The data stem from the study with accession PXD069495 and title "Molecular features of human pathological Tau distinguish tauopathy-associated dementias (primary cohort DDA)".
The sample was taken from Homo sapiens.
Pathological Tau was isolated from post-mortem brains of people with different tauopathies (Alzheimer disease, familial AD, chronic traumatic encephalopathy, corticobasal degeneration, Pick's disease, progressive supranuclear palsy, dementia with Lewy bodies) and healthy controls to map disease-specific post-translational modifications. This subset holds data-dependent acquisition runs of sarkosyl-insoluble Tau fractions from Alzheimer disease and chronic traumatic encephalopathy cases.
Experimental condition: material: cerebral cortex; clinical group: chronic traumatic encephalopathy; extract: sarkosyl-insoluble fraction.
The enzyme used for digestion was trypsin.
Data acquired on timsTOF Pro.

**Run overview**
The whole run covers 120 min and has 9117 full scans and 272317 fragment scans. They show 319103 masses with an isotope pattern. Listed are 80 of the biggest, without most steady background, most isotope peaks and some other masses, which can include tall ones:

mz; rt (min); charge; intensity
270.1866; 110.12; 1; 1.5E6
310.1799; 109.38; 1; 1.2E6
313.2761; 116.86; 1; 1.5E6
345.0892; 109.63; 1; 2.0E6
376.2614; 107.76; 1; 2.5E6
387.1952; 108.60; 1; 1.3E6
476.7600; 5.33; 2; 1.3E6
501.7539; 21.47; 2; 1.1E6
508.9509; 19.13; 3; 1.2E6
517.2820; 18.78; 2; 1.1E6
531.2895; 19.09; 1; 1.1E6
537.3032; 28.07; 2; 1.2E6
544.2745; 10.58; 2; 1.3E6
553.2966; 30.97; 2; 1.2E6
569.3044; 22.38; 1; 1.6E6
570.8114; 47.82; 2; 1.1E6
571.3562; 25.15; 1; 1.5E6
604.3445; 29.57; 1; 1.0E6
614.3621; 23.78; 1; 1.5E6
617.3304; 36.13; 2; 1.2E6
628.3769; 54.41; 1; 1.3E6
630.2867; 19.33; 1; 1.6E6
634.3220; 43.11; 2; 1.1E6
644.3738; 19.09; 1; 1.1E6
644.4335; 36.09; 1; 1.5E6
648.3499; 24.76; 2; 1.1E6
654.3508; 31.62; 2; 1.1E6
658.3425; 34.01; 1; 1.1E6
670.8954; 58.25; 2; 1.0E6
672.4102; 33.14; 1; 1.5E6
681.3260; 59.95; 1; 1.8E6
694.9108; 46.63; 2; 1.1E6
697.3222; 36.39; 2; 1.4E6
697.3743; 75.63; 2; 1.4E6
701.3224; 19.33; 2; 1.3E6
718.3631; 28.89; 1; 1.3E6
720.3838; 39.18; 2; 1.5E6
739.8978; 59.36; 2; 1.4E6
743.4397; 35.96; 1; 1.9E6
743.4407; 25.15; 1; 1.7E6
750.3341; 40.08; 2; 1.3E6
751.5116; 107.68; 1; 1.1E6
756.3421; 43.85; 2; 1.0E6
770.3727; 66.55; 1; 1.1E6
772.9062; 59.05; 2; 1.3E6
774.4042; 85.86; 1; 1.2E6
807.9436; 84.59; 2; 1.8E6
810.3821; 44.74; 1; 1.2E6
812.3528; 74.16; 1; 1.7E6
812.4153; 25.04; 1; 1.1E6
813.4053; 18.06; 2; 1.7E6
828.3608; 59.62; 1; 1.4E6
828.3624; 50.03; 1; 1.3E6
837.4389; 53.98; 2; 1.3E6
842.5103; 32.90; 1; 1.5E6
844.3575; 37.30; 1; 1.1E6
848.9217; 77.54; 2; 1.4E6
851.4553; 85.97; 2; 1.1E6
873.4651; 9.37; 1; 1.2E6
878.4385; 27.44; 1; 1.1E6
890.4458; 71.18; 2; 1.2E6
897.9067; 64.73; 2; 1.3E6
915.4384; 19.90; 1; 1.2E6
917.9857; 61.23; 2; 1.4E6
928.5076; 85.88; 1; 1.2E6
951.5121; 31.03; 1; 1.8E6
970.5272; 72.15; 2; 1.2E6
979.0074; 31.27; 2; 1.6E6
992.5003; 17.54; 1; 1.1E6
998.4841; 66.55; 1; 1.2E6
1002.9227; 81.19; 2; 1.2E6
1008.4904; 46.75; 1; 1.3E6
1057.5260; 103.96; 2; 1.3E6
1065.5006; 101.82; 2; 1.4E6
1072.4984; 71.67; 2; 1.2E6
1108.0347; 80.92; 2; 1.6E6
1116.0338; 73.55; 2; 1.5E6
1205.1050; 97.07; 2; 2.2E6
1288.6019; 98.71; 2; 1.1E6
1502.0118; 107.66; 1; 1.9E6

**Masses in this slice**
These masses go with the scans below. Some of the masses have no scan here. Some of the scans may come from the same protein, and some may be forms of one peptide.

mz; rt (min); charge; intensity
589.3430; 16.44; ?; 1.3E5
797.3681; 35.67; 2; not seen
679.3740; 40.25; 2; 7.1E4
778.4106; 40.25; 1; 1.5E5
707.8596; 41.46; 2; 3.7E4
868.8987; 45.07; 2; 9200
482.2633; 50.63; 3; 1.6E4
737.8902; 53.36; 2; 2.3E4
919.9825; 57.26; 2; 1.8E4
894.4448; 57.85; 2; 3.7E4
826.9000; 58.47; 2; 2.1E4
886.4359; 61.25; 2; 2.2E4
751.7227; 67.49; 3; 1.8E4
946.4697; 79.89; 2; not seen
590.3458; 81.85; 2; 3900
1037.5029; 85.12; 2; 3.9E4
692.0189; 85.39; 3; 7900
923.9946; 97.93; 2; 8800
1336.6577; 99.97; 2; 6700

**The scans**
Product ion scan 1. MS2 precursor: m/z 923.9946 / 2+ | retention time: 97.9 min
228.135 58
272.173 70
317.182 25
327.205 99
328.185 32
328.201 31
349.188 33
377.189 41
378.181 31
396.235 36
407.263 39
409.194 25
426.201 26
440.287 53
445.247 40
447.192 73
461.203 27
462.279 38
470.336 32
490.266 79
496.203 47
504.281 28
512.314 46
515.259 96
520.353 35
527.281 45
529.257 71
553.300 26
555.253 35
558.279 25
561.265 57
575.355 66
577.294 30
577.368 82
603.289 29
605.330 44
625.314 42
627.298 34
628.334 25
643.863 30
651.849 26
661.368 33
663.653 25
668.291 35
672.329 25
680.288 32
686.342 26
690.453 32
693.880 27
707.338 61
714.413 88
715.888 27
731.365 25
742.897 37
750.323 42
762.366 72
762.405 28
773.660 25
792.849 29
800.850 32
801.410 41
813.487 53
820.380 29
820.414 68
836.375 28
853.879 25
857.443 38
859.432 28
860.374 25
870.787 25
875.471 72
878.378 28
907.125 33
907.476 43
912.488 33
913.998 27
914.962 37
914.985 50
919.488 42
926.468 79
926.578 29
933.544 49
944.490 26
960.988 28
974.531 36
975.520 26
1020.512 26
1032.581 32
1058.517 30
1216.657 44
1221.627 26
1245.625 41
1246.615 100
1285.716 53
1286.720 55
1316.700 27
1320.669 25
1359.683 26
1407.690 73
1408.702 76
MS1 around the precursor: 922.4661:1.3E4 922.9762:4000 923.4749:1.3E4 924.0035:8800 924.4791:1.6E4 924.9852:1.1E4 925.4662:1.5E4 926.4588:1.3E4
Possible identities:
1) LNVISEEENELGLFLK (confidence 99%)
From: Islet cell autoantigen 1-like protein (ICA1L, Q8NDH6)
Fragment ions: b2 228.135, b3 327.205, y3 407.263, b4 440.287, y4 520.353, y5 577.368, y6 690.453, y14-H2O²⁺ 801.410, p-H2O²⁺ 914.985, y8 933.544, y11 1320.669, y12 1407.690, y12 iso1 1408.702
Probably co-isolated: VGGYILGEFGNLIAGDPR, charge 2, m/z 924.49; its peaks: y2 272.173, b5 490.266, y5 515.259, y9 912.488, y12 1245.625

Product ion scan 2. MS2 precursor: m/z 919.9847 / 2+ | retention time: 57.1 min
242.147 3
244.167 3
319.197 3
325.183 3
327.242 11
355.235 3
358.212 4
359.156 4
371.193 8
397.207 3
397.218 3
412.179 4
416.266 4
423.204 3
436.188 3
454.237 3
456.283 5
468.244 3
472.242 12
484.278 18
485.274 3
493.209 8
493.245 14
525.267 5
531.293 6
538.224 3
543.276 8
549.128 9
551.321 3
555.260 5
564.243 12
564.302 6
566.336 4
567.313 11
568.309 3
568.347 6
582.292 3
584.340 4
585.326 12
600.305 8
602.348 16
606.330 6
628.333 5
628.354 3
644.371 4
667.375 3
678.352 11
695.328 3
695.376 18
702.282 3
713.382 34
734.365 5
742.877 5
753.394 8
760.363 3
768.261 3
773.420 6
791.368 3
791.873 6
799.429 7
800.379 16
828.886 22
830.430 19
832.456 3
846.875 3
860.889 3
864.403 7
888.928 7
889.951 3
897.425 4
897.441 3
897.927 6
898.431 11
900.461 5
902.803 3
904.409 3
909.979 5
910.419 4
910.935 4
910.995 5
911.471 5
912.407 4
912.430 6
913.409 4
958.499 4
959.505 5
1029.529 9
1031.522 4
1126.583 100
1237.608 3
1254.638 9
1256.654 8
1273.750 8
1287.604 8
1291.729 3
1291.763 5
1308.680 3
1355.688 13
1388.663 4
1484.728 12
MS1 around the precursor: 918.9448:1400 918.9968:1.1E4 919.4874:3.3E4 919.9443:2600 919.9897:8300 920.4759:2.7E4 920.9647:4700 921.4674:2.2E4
Possible identities:
1) AVAIETQPAQGELDAVAR (confidence 99%)
From: Microtubule-associated protein 6 (MAP6, Q96JE9)
Fragment ions: b3 242.147, a4 327.242, b4 355.235, int. ETQ 359.156, y4 416.266, a5 456.283, int. IETQ 472.242, b5 484.278, y5 531.293, b6-H2O 567.313, b6 585.326, y6 644.371, y13²⁺ 678.352, b7-H2O 695.376, b7 713.382, y14-NH3²⁺ 734.365, y14²⁺ 742.877, y7 773.420, y8 830.430, p-H2O²⁺ 910.995, p-NH3²⁺ 911.471, y9 958.499, y9 iso1 959.505, y10 1029.529, y11 1126.583, y12-NH3 1237.608, y12 1254.638, b13 1308.680, y13 1355.688, y14 1484.728

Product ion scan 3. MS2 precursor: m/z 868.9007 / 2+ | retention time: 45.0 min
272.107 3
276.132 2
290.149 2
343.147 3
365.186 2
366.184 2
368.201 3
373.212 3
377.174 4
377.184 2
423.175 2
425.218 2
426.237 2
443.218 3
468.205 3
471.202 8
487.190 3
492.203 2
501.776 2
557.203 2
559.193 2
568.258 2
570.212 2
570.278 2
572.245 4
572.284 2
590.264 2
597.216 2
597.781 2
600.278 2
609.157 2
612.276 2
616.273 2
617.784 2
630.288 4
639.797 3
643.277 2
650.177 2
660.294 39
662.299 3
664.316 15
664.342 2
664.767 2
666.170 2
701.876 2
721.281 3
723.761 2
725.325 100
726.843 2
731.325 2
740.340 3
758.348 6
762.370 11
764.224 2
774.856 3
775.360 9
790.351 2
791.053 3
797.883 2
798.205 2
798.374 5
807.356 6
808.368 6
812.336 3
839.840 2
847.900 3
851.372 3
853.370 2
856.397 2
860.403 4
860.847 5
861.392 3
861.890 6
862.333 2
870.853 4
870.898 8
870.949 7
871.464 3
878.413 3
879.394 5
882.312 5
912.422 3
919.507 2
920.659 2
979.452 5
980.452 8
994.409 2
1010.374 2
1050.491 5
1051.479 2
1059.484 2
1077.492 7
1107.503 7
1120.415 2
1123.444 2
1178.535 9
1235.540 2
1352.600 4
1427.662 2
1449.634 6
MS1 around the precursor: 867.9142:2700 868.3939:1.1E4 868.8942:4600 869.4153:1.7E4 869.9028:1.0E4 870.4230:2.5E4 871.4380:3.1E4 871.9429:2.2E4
Possible identities:
1) TSVPC[Propionamide]AGATAFPADSDR (confidence 99%)
From: Cysteine protease ATG4B (ATG4B, Q9Y4P1)
Fragment ions: int. PC[Propionamide] 272.107, y2 290.149, y3 377.174, int. PC[Propionamide]AGA 471.202, y4 492.203, int. PC[Propionamide]AGAT 572.245, b6-H2O 612.276, b6 630.288, y6-NH3 643.277, y6 660.294, y14²⁺ 725.325, b8-H2O 740.340, b8 758.348, y15²⁺ 774.856, y7-NH3 790.351, y7 807.356, p-NH3²⁺ 860.403, y8 878.413, b10-H2O 912.422, y9 979.452, y10 1050.491, b11-H2O 1059.484, b11 1077.492, y11 1107.503, y12 1178.535, y13 1352.600, y14 1449.634

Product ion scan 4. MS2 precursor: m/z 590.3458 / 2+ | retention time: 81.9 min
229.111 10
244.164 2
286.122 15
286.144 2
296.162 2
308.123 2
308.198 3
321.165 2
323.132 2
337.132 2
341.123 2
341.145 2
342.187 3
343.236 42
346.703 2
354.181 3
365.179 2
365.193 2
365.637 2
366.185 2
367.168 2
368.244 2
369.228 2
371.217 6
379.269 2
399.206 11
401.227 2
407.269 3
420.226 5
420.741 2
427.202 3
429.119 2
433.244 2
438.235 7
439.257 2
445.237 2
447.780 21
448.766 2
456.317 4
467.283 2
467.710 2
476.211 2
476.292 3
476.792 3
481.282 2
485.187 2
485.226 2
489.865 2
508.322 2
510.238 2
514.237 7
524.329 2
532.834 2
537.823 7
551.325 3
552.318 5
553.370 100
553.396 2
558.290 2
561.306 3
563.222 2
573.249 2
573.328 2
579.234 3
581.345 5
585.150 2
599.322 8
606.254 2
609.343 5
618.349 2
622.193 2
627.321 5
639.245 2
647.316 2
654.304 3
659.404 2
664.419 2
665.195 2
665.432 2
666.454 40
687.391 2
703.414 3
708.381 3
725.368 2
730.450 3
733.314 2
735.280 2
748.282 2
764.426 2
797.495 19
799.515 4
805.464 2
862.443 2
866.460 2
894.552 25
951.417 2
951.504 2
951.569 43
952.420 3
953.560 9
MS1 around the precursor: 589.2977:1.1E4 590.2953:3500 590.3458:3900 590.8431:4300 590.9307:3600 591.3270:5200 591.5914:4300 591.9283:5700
Possible identities:
1) DLGPMIPLPVK (confidence 99%)
From: Microtubule-associated protein 6 (MAP6, Q96JE9)
Fragment ions: int. GPM 286.122, b3 286.144, int. PLP 308.198, int. PMI 342.187, y3 343.236, b4-H2O 365.179, int. LGPM 399.206, int. PLPV 407.269, y8²⁺ 447.780, y4 456.317, y9²⁺ 476.292, y9²⁺ iso1 476.792, b5 514.237, y10²⁺ 532.834, y5 553.370, p-H2O²⁺ 581.345, a6 599.322, b6 627.321, y6 666.454, y7 797.495, y8 894.552, y9 951.569

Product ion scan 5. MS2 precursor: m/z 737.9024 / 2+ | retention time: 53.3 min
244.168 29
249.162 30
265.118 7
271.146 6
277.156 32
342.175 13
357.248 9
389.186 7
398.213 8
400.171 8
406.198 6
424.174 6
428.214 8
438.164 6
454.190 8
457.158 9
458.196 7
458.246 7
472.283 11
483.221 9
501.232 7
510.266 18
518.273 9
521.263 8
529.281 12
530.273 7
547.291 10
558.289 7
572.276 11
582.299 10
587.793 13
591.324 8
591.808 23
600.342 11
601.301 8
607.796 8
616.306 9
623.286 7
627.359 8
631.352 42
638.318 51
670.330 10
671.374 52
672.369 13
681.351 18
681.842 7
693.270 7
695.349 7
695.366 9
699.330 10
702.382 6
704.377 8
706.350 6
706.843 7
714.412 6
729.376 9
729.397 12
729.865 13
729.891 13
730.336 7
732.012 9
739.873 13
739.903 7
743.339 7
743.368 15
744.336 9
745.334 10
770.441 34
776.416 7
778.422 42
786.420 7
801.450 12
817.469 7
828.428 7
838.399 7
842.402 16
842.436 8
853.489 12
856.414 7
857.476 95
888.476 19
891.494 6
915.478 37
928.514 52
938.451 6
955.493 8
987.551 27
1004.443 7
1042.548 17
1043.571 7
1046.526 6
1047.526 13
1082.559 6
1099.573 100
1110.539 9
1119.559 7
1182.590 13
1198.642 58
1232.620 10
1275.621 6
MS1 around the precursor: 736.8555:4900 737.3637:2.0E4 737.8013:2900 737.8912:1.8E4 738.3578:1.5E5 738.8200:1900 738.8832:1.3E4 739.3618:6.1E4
Possible identities:
1) IYVGNASVAQDIPK (confidence 99%)
From: Dual specificity protein phosphatase 3 (DUSP3, P51452)
Fragment ions: y2 244.168, a2 249.162, b2 277.156, y3 357.248, int. AQDI 428.214, y4 472.283, b5-H2O 529.281, b5 547.291, y5 600.342, b6-NH3 601.301, y6 671.374, y13²⁺ 681.351, p-NH3²⁺ 729.376, y7 770.441, b8-H2O 786.420, y8 857.476, y9 928.514, y10 1042.548, y11-NH3 1082.559, y11 1099.573, y12 1198.642

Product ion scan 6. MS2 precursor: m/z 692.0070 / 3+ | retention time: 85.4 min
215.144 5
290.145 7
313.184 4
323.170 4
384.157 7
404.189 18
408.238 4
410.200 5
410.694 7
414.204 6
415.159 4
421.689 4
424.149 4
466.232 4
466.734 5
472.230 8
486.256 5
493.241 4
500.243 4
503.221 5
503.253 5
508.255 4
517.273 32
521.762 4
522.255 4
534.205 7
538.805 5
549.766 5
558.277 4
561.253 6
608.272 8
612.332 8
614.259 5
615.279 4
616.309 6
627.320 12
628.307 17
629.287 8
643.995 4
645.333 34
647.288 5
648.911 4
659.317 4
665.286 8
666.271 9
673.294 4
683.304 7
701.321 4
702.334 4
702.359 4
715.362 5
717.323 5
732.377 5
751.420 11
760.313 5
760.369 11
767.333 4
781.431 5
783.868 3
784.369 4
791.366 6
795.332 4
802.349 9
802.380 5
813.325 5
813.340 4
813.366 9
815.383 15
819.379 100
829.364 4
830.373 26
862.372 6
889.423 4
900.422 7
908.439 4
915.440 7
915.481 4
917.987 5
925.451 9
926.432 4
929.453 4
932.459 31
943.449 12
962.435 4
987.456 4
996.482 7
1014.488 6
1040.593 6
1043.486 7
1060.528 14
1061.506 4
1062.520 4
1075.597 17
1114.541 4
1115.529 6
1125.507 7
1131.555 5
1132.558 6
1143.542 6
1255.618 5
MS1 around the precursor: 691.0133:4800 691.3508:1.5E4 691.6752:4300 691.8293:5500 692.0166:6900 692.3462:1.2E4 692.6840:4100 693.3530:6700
Possible identities:
1) EIGPNDGFLAQLC[Propionamide]QLNDR (confidence 99%)
From: Dual specificity protein phosphatase 3 (DUSP3, P51452)
Fragment ions: y2 290.145, int. LAQ 313.184, y5²⁺ 323.170, y3 404.189, y6²⁺ 410.200, y7²⁺ 466.734, b5-H2O 493.241, y4-NH3 500.243, y4 517.273, y8-H2O²⁺ 521.762, y8-NH3²⁺ 522.255, b6-H2O 608.272, y5-H2O 627.320, y5-NH3 628.307, y5 645.333, b7-H2O 665.286, b7-NH3 666.271, b7 683.304, y6-NH3 802.349, b8-NH3 813.340, y6 819.379, b8 830.373, y7-NH3 915.440, b9-H2O 925.451, b9-NH3 926.432, y7 932.459, b9 943.449, b10-H2O 996.482, b10 1014.488, y8-NH3 1043.486, y8 1060.528, y9-NH3 1114.541, b11-NH3 1125.507, y9 1131.555, y9 iso1 1132.558, b12 1255.618

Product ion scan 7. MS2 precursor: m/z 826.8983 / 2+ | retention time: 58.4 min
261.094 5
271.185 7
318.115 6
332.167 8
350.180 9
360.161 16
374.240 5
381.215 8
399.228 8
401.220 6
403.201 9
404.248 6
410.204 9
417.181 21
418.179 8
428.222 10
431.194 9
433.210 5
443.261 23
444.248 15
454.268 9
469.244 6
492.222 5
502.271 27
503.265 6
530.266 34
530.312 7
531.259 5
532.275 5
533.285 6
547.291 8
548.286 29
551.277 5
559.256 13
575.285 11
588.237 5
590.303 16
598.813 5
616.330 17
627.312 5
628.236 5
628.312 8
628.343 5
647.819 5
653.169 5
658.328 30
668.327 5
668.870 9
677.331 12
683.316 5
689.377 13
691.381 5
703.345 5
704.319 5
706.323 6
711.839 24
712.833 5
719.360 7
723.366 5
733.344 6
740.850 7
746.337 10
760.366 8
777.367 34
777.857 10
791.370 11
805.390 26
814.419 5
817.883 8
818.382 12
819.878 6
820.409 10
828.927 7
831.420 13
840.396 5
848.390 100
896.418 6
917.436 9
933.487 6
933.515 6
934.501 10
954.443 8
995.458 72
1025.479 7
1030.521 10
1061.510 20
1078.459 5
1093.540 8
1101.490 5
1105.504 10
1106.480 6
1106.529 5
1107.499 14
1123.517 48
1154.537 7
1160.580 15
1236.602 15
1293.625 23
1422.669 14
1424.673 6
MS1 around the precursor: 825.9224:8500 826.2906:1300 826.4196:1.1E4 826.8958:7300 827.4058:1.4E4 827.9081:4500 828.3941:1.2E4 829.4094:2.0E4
Possible identities:
1) VMEGLQFGNEC[Propionamide]LNK (confidence 99%)
From: Charged multivesicular body protein 6 (CHMP6, Q96FZ7)
Fragment ions: int. MEG 318.115, a3 332.167, b3 360.161, y3 374.240, b4 417.181, int. MEGL 431.194, a5 502.271, b5 530.266, y4-NH3 531.259, y4 548.286, b6 658.328, y5 677.331, y12²⁺ 711.839, y13²⁺ 777.367, y6 791.370, b7 805.390, p-H2O²⁺ 817.883, p-NH3²⁺ 818.382, y7 848.390, y8 995.458, b10 1105.504, y9-NH3 1106.480, y9 1123.517, y10 1236.602, y11 1293.625, y12 1422.669

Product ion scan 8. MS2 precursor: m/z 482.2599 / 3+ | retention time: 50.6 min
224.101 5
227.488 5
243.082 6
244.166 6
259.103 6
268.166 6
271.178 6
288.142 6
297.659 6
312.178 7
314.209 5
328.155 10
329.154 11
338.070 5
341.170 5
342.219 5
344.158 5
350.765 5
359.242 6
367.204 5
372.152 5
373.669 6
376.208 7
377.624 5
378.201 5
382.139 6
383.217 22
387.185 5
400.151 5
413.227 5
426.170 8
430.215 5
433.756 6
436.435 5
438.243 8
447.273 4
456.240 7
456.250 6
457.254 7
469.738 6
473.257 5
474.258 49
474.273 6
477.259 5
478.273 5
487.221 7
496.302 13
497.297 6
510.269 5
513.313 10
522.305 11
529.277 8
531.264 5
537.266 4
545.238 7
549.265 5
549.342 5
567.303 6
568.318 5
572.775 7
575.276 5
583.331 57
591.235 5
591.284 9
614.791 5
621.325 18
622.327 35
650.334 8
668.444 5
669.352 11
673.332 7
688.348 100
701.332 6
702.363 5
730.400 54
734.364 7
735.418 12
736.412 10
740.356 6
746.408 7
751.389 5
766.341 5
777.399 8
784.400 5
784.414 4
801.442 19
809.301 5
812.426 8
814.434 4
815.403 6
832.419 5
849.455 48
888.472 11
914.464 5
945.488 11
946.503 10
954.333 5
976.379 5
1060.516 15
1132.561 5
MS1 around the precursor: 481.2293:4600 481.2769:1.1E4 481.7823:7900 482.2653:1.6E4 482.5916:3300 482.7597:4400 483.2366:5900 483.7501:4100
Possible identities:
1) LLSADGSAFSLAHR (confidence 99%)
From: 1-phosphatidylinositol 4,5-bisphosphate phosphodiesterase delta-1 (PLCD1, P51178)
Fragment ions: y2 312.178, b3 314.209, y3 383.217, y9²⁺ 473.257, y4 496.302, y5 583.331, y6 730.400, y7-NH3 784.414, y7 801.442, y8 888.472, y9 945.488, y10 1060.516

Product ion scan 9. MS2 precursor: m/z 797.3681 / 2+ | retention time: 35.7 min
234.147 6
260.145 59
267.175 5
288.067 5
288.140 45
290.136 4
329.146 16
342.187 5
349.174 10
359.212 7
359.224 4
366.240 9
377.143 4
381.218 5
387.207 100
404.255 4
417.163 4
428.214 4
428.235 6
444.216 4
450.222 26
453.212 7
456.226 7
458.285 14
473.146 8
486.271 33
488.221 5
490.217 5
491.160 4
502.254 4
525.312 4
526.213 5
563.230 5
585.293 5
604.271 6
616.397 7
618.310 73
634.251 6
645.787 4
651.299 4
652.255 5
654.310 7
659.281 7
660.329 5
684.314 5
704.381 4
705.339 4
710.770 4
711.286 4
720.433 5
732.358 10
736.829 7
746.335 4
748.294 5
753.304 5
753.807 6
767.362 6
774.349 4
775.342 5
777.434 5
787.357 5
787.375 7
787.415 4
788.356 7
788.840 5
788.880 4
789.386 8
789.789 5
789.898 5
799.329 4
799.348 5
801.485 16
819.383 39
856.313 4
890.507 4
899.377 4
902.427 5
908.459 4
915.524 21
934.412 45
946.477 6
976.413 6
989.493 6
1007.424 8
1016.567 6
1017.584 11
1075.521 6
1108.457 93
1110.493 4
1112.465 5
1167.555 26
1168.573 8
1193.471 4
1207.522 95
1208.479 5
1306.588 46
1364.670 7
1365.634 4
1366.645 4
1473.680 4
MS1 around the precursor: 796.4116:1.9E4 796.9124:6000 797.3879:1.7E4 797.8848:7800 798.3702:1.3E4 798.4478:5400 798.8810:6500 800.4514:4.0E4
Possible identities:
1) C[Propionamide]LVVC[Propionamide]DSNPATDSK (confidence 99%)
From: Cerebellin-4 (CBLN4, Q9NTU7)
Fragment ions: y2 234.147, a2 260.145, b2 288.140, y3 349.174, a3 359.212, b3 387.207, y4 450.222, b4 486.271, int. VVC[Propionamide]D 488.221, y11²⁺ 604.271, y6 618.310, b5 660.329, y7 732.358, b6 775.342, p-H2O²⁺ 788.356, p-NH3²⁺ 788.840, y8 819.383, y9 934.412, b8 976.413, y10 1108.457, y11 1207.522, y12 1306.588

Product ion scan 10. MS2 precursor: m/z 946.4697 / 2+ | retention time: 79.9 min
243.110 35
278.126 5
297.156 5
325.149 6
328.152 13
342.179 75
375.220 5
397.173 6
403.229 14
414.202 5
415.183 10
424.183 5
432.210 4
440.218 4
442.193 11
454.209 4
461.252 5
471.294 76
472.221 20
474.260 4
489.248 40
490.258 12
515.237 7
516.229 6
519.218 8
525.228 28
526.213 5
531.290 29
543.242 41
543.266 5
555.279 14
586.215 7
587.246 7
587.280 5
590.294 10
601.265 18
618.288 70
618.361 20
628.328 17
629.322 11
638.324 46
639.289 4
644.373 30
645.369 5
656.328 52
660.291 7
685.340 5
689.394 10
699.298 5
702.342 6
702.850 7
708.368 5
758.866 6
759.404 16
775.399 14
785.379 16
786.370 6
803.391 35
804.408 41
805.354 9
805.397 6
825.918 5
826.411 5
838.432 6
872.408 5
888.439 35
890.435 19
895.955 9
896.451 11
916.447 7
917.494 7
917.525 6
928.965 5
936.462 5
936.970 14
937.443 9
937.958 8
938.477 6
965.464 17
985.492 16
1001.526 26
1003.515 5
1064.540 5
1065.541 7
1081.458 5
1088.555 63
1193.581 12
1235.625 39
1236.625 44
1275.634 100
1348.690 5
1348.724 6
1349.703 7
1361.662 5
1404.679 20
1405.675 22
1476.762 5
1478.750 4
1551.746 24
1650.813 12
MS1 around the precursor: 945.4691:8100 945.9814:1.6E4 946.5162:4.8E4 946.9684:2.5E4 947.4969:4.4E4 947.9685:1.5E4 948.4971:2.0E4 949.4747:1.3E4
Possible identities:
1) TPESQLFSIEDIQEVR at M+1 (confidence 90%)
From: 1-phosphatidylinositol 4,5-bisphosphate phosphodiesterase delta-1 (PLCD1, P51178)
Fragment ions: b3 328.152, b4-H2O 397.173, y3 403.229, b4 415.183, int. PESQ 442.193, b5-H2O 525.228, b5-NH3 526.213, y4 531.290, b5 543.242, int. PESQL 555.279, a6 628.328, b6-H2O 638.324, b6-NH3 639.289, y5 644.373, b6 656.328, int. PESQLF 702.342, y6 759.404, a7 775.399, b7-H2O 785.379, b7-NH3 786.370, b7 803.391, b8-H2O 872.408, y7 888.439, b8 890.435, p-H2O²⁺ 936.970, b9-H2O 985.492, y8 1001.526, b9 1003.515, y9 1088.555, y10 1235.625, y10 iso1 1236.625, y11 1348.724, y12 1476.762

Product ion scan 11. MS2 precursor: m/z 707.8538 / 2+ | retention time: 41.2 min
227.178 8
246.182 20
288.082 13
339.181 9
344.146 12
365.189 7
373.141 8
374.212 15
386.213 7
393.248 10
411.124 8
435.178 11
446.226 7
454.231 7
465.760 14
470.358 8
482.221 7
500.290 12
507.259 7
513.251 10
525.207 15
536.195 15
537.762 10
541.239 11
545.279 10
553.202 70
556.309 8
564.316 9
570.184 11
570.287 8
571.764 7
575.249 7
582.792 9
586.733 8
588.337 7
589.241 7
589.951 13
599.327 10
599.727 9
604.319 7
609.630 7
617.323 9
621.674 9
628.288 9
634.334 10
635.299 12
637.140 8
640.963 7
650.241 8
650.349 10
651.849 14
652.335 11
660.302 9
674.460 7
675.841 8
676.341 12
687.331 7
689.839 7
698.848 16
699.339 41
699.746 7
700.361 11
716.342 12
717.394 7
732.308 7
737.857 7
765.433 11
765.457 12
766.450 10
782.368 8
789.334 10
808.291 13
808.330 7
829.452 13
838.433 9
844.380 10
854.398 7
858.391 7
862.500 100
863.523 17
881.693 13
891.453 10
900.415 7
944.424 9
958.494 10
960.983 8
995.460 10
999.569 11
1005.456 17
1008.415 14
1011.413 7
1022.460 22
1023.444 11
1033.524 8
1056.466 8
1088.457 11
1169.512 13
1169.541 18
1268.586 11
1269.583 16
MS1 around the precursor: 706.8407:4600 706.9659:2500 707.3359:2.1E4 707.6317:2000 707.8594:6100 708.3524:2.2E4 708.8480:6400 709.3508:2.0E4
Possible identities:
1) N[Deamidated]GDQHPSATLFVK (confidence 98%)
From: 1-phosphatidylinositol 4,5-bisphosphate phosphodiesterase delta-1 (PLCD1, P51178)
Fragment ions: y2 246.182, b3 288.082, y3 393.248, y9²⁺ 500.290, a5 525.207, b5 553.202, y10²⁺ 564.316, b6 650.241, y12²⁺ 650.349, p-H2O²⁺ 698.848, p-NH3²⁺ 699.339, y7 765.457, b8 808.330, y8 862.500, y9 999.569, b10 1022.460, b11 1169.512, b12 1268.586, b12 iso1 1269.583

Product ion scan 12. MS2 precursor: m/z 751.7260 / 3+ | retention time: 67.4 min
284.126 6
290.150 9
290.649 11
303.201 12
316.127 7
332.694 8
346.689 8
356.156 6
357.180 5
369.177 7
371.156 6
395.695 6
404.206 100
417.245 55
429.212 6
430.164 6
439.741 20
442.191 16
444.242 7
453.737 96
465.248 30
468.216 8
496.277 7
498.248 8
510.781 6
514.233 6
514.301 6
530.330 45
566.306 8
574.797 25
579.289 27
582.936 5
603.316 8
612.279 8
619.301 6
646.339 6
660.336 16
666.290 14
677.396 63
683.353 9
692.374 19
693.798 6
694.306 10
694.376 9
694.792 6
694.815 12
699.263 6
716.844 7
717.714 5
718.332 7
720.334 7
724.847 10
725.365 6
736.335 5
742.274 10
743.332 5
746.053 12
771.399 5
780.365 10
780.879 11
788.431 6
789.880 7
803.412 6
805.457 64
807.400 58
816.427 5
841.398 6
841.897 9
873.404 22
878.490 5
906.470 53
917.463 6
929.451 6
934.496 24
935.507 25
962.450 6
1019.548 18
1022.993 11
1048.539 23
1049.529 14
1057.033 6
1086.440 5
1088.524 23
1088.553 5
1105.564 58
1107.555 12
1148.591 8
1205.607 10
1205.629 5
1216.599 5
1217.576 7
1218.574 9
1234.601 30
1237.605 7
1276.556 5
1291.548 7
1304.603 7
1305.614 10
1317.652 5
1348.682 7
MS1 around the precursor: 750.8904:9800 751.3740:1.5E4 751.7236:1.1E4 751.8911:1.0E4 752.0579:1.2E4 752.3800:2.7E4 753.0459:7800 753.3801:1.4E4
Possible identities: no confident match

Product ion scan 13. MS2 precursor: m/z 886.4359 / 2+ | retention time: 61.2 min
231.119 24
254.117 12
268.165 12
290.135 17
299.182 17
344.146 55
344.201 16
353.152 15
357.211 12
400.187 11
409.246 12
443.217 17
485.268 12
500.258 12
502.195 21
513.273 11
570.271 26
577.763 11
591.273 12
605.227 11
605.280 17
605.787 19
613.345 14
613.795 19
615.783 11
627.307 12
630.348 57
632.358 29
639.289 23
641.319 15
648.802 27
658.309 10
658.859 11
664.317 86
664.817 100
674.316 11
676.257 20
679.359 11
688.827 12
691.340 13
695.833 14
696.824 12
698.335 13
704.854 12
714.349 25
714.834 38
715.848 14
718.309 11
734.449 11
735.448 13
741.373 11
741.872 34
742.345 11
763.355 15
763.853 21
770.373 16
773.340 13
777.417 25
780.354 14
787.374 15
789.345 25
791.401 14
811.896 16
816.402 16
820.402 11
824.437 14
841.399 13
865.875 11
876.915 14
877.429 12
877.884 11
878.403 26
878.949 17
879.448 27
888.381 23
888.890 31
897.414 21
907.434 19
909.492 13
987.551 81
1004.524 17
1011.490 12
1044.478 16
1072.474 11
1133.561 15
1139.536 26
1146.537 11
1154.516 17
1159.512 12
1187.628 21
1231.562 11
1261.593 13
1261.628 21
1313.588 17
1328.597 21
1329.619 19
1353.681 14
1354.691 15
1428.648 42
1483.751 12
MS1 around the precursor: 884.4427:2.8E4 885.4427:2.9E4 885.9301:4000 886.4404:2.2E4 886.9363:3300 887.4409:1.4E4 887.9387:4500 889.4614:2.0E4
Possible identities:
1) VMIPTAPHTEYIESSP (confidence 90%)
From: Microtubule-associated protein 6 (MAP6, Q96JE9)
Fragment ions: b2 231.119, y3 290.135, b3 344.201, b6 613.345, y11²⁺ 615.783, y13²⁺ 714.834, b13²⁺ 741.872, p-H2O²⁺ 877.429, y9-H2O 1044.478, y10 1159.512, y12-H2O 1313.588, b12 1353.681, b12 iso1 1354.691, y13 1428.648

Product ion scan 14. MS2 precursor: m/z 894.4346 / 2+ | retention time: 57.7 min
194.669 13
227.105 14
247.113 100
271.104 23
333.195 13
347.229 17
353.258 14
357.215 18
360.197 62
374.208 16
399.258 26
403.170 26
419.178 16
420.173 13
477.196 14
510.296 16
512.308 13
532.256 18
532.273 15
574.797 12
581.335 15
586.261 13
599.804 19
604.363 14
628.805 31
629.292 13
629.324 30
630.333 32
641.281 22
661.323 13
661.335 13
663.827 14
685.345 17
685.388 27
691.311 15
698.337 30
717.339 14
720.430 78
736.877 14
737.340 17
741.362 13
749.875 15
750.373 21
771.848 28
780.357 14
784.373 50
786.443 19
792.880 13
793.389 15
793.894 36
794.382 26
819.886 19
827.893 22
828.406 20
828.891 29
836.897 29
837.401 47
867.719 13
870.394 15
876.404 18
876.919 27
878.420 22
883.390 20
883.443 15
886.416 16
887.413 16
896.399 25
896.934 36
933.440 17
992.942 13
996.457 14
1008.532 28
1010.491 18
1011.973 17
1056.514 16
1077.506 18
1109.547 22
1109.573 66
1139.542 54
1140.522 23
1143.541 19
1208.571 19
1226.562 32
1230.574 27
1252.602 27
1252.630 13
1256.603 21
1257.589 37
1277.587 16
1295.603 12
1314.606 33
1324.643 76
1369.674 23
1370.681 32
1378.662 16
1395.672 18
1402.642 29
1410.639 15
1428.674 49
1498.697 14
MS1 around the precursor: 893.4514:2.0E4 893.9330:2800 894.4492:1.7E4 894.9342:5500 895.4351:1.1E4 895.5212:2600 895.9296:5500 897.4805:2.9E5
Relative to scan 13, this peptide measures about 16.00 Da heavier. The peaks in common include scan 13's y13. Moved by the same mass, divided by the ion's charge: that scan's b2 to 247.113, b3 to 360.197, b12 to 1369.674, b13²⁺ to 749.875.
Possible identities:
1) VM[Oxidation]IPTAPHTEYIESSP (confidence 99%)
From: Microtubule-associated protein 6 (MAP6, Q96JE9)
Fragment ions: b2 247.113, b3 360.197, y4 419.178, y5 532.256, b11²⁺ 628.805, b6 629.324, b12²⁺ 685.345, int. PHTEYI 741.362, b13²⁺ 749.875, b13²⁺ iso1 750.373, b14-H2O²⁺ 784.373, b14²⁺ 793.389, b15-H2O²⁺ 827.893, b15²⁺ 836.897, b15²⁺ iso1 837.401, y11 1230.574, b11 1256.603, b12 1369.674, b12 iso1 1370.681, y13-H2O 1410.639, y13 1428.674, b13 1498.697

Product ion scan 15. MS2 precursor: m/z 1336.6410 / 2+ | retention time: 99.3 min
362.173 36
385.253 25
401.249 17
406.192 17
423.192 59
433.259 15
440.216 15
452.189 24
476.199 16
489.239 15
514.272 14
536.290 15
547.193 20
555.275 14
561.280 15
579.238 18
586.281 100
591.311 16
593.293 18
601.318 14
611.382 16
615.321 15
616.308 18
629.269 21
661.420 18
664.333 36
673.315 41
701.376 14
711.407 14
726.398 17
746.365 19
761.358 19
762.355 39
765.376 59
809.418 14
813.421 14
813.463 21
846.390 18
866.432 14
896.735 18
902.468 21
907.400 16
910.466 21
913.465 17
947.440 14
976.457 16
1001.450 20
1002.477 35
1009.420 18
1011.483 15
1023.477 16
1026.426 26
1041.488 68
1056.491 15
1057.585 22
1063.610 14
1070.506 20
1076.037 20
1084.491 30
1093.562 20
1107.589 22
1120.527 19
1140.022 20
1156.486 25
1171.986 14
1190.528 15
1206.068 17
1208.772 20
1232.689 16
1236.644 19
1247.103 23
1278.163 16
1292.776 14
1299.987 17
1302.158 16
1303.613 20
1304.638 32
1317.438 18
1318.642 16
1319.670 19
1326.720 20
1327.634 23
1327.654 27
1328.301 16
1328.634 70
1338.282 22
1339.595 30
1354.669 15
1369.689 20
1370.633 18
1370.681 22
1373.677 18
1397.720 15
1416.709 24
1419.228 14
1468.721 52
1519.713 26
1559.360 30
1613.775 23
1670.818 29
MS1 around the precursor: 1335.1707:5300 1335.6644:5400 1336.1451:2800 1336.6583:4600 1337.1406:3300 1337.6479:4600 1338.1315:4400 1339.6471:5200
Possible identities:
1) TENQISSLEAMVQSIEFTQIEM[Oxidation]K (confidence 90%)
From: Charged multivesicular body protein 6 (CHMP6, Q96FZ7)
Fragment ions: y3 423.192, b5 586.281, y5 664.333, b6 673.315, y6 765.376, b9 1002.477, y8-H2O 1023.477, y8 1041.488, b10-NH3 1056.491, b12 1303.613, p-CH4SO²⁺ 1304.638, p-H2O²⁺ 1327.634, y11 1369.689, y11 iso1 1370.681, y12 1468.721, b15-H2O 1613.775, y14 1670.818

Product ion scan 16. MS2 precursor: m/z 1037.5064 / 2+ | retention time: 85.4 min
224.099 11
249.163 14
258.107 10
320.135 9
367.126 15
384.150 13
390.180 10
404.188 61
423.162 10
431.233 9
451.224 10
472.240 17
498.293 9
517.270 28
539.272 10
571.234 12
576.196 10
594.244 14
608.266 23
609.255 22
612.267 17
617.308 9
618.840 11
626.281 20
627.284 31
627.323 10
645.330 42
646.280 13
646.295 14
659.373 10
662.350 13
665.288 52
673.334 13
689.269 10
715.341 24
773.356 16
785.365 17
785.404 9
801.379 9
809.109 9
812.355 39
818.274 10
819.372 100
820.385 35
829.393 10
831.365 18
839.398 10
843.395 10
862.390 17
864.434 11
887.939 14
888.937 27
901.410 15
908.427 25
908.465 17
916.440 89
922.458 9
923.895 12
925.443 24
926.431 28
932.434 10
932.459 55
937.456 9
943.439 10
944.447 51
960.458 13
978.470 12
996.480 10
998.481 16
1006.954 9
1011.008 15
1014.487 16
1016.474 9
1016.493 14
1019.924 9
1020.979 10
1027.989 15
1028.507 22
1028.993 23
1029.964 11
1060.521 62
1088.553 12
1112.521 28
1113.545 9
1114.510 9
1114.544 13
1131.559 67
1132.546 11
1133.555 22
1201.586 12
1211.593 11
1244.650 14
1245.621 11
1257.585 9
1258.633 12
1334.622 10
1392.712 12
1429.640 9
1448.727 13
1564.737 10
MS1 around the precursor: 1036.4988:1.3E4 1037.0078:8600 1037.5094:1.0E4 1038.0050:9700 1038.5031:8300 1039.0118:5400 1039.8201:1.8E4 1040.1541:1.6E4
The same neutral mass as scan 6, at another charge and at about the same time. The peaks in common include that scan's b10, y3, y4, y5, y6, y7, y8 and y9.
Possible identities:
1) EIGPNDGFLAQLC[Propionamide]QLNDR (confidence 99%)
From: Dual specificity protein phosphatase 3 (DUSP3, P51452)
Fragment ions: int. GPND 384.150, y3 404.188, y4 517.270, b6-H2O 608.266, b6-NH3 609.255, b6 626.281, y5-H2O 627.323, y5 645.330, b7-H2O 665.288, y6-H2O 801.379, b8-H2O 812.355, y6 819.372, y14²⁺ 839.398, y15²⁺ 887.939, y16²⁺ 916.440, b9-H2O 925.443, b9-NH3 926.431, y7 932.459, b9 943.439, b10-H2O 996.480, b10 1014.487, p-H2O²⁺ 1028.507, p-NH3²⁺ 1028.993, y8 1060.521, y9-H2O 1113.545, y9-NH3 1114.544, y9 1131.559, y10 1244.650, y12 1448.727

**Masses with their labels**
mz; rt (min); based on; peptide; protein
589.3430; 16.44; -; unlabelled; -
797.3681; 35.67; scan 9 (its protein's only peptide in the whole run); C[Propionamide]LVVC[Propionamide]DSNPATDSK; CBLN4 (rests on one peptide)
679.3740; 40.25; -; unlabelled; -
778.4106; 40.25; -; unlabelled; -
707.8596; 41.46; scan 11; N[Deamidated]GDQHPSATLFVK; PLCD1
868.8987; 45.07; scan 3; TSVPC[Propionamide]AGATAFPADSDR; ATG4B
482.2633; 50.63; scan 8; LLSADGSAFSLAHR; PLCD1
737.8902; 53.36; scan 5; IYVGNASVAQDIPK; DUSP3
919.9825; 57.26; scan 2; AVAIETQPAQGELDAVAR; MAP6
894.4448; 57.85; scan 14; VM[Oxidation]IPTAPHTEYIESSP; MAP6
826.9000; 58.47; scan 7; VMEGLQFGNEC[Propionamide]LNK; CHMP6
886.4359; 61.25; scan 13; VMIPTAPHTEYIESSP; MAP6
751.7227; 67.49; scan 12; unlabelled; -
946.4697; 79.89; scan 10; TPESQLFSIEDIQEVR at M+1; PLCD1
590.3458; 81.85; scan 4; DLGPMIPLPVK; MAP6
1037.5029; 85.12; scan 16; EIGPNDGFLAQLC[Propionamide]QLNDR; DUSP3
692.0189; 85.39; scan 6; EIGPNDGFLAQLC[Propionamide]QLNDR; DUSP3
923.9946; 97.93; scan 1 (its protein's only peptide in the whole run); LNVISEEENELGLFLK; ICA1L (rests on one peptide)
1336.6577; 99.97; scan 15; TENQISSLEAMVQSIEFTQIEM[Oxidation]K; CHMP6

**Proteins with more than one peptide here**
- Scans 2, 4, 13 and 14: 3 peptides of Microtubule-associated protein 6 (MAP6, Q96JE9). These scans cover residues 64-81, 495-505 and 798-813 of its 813 residues.
- Scans 5, 6 and 16: 2 peptides of Dual specificity protein phosphatase 3 (DUSP3, P51452). These scans cover residues 37-50 and 159-176 of its 185 residues.
- Scans 7 and 15: 2 peptides of Charged multivesicular body protein 6 (CHMP6, Q96FZ7). These scans cover residues 77-113 of its 201 residues.
- Scans 8, 10 and 11: 3 peptides of 1-phosphatidylinositol 4,5-bisphosphate phosphodiesterase delta-1 (PLCD1, P51178). These scans cover residues 61-76, 279-292 and 739-751 of its 756 residues.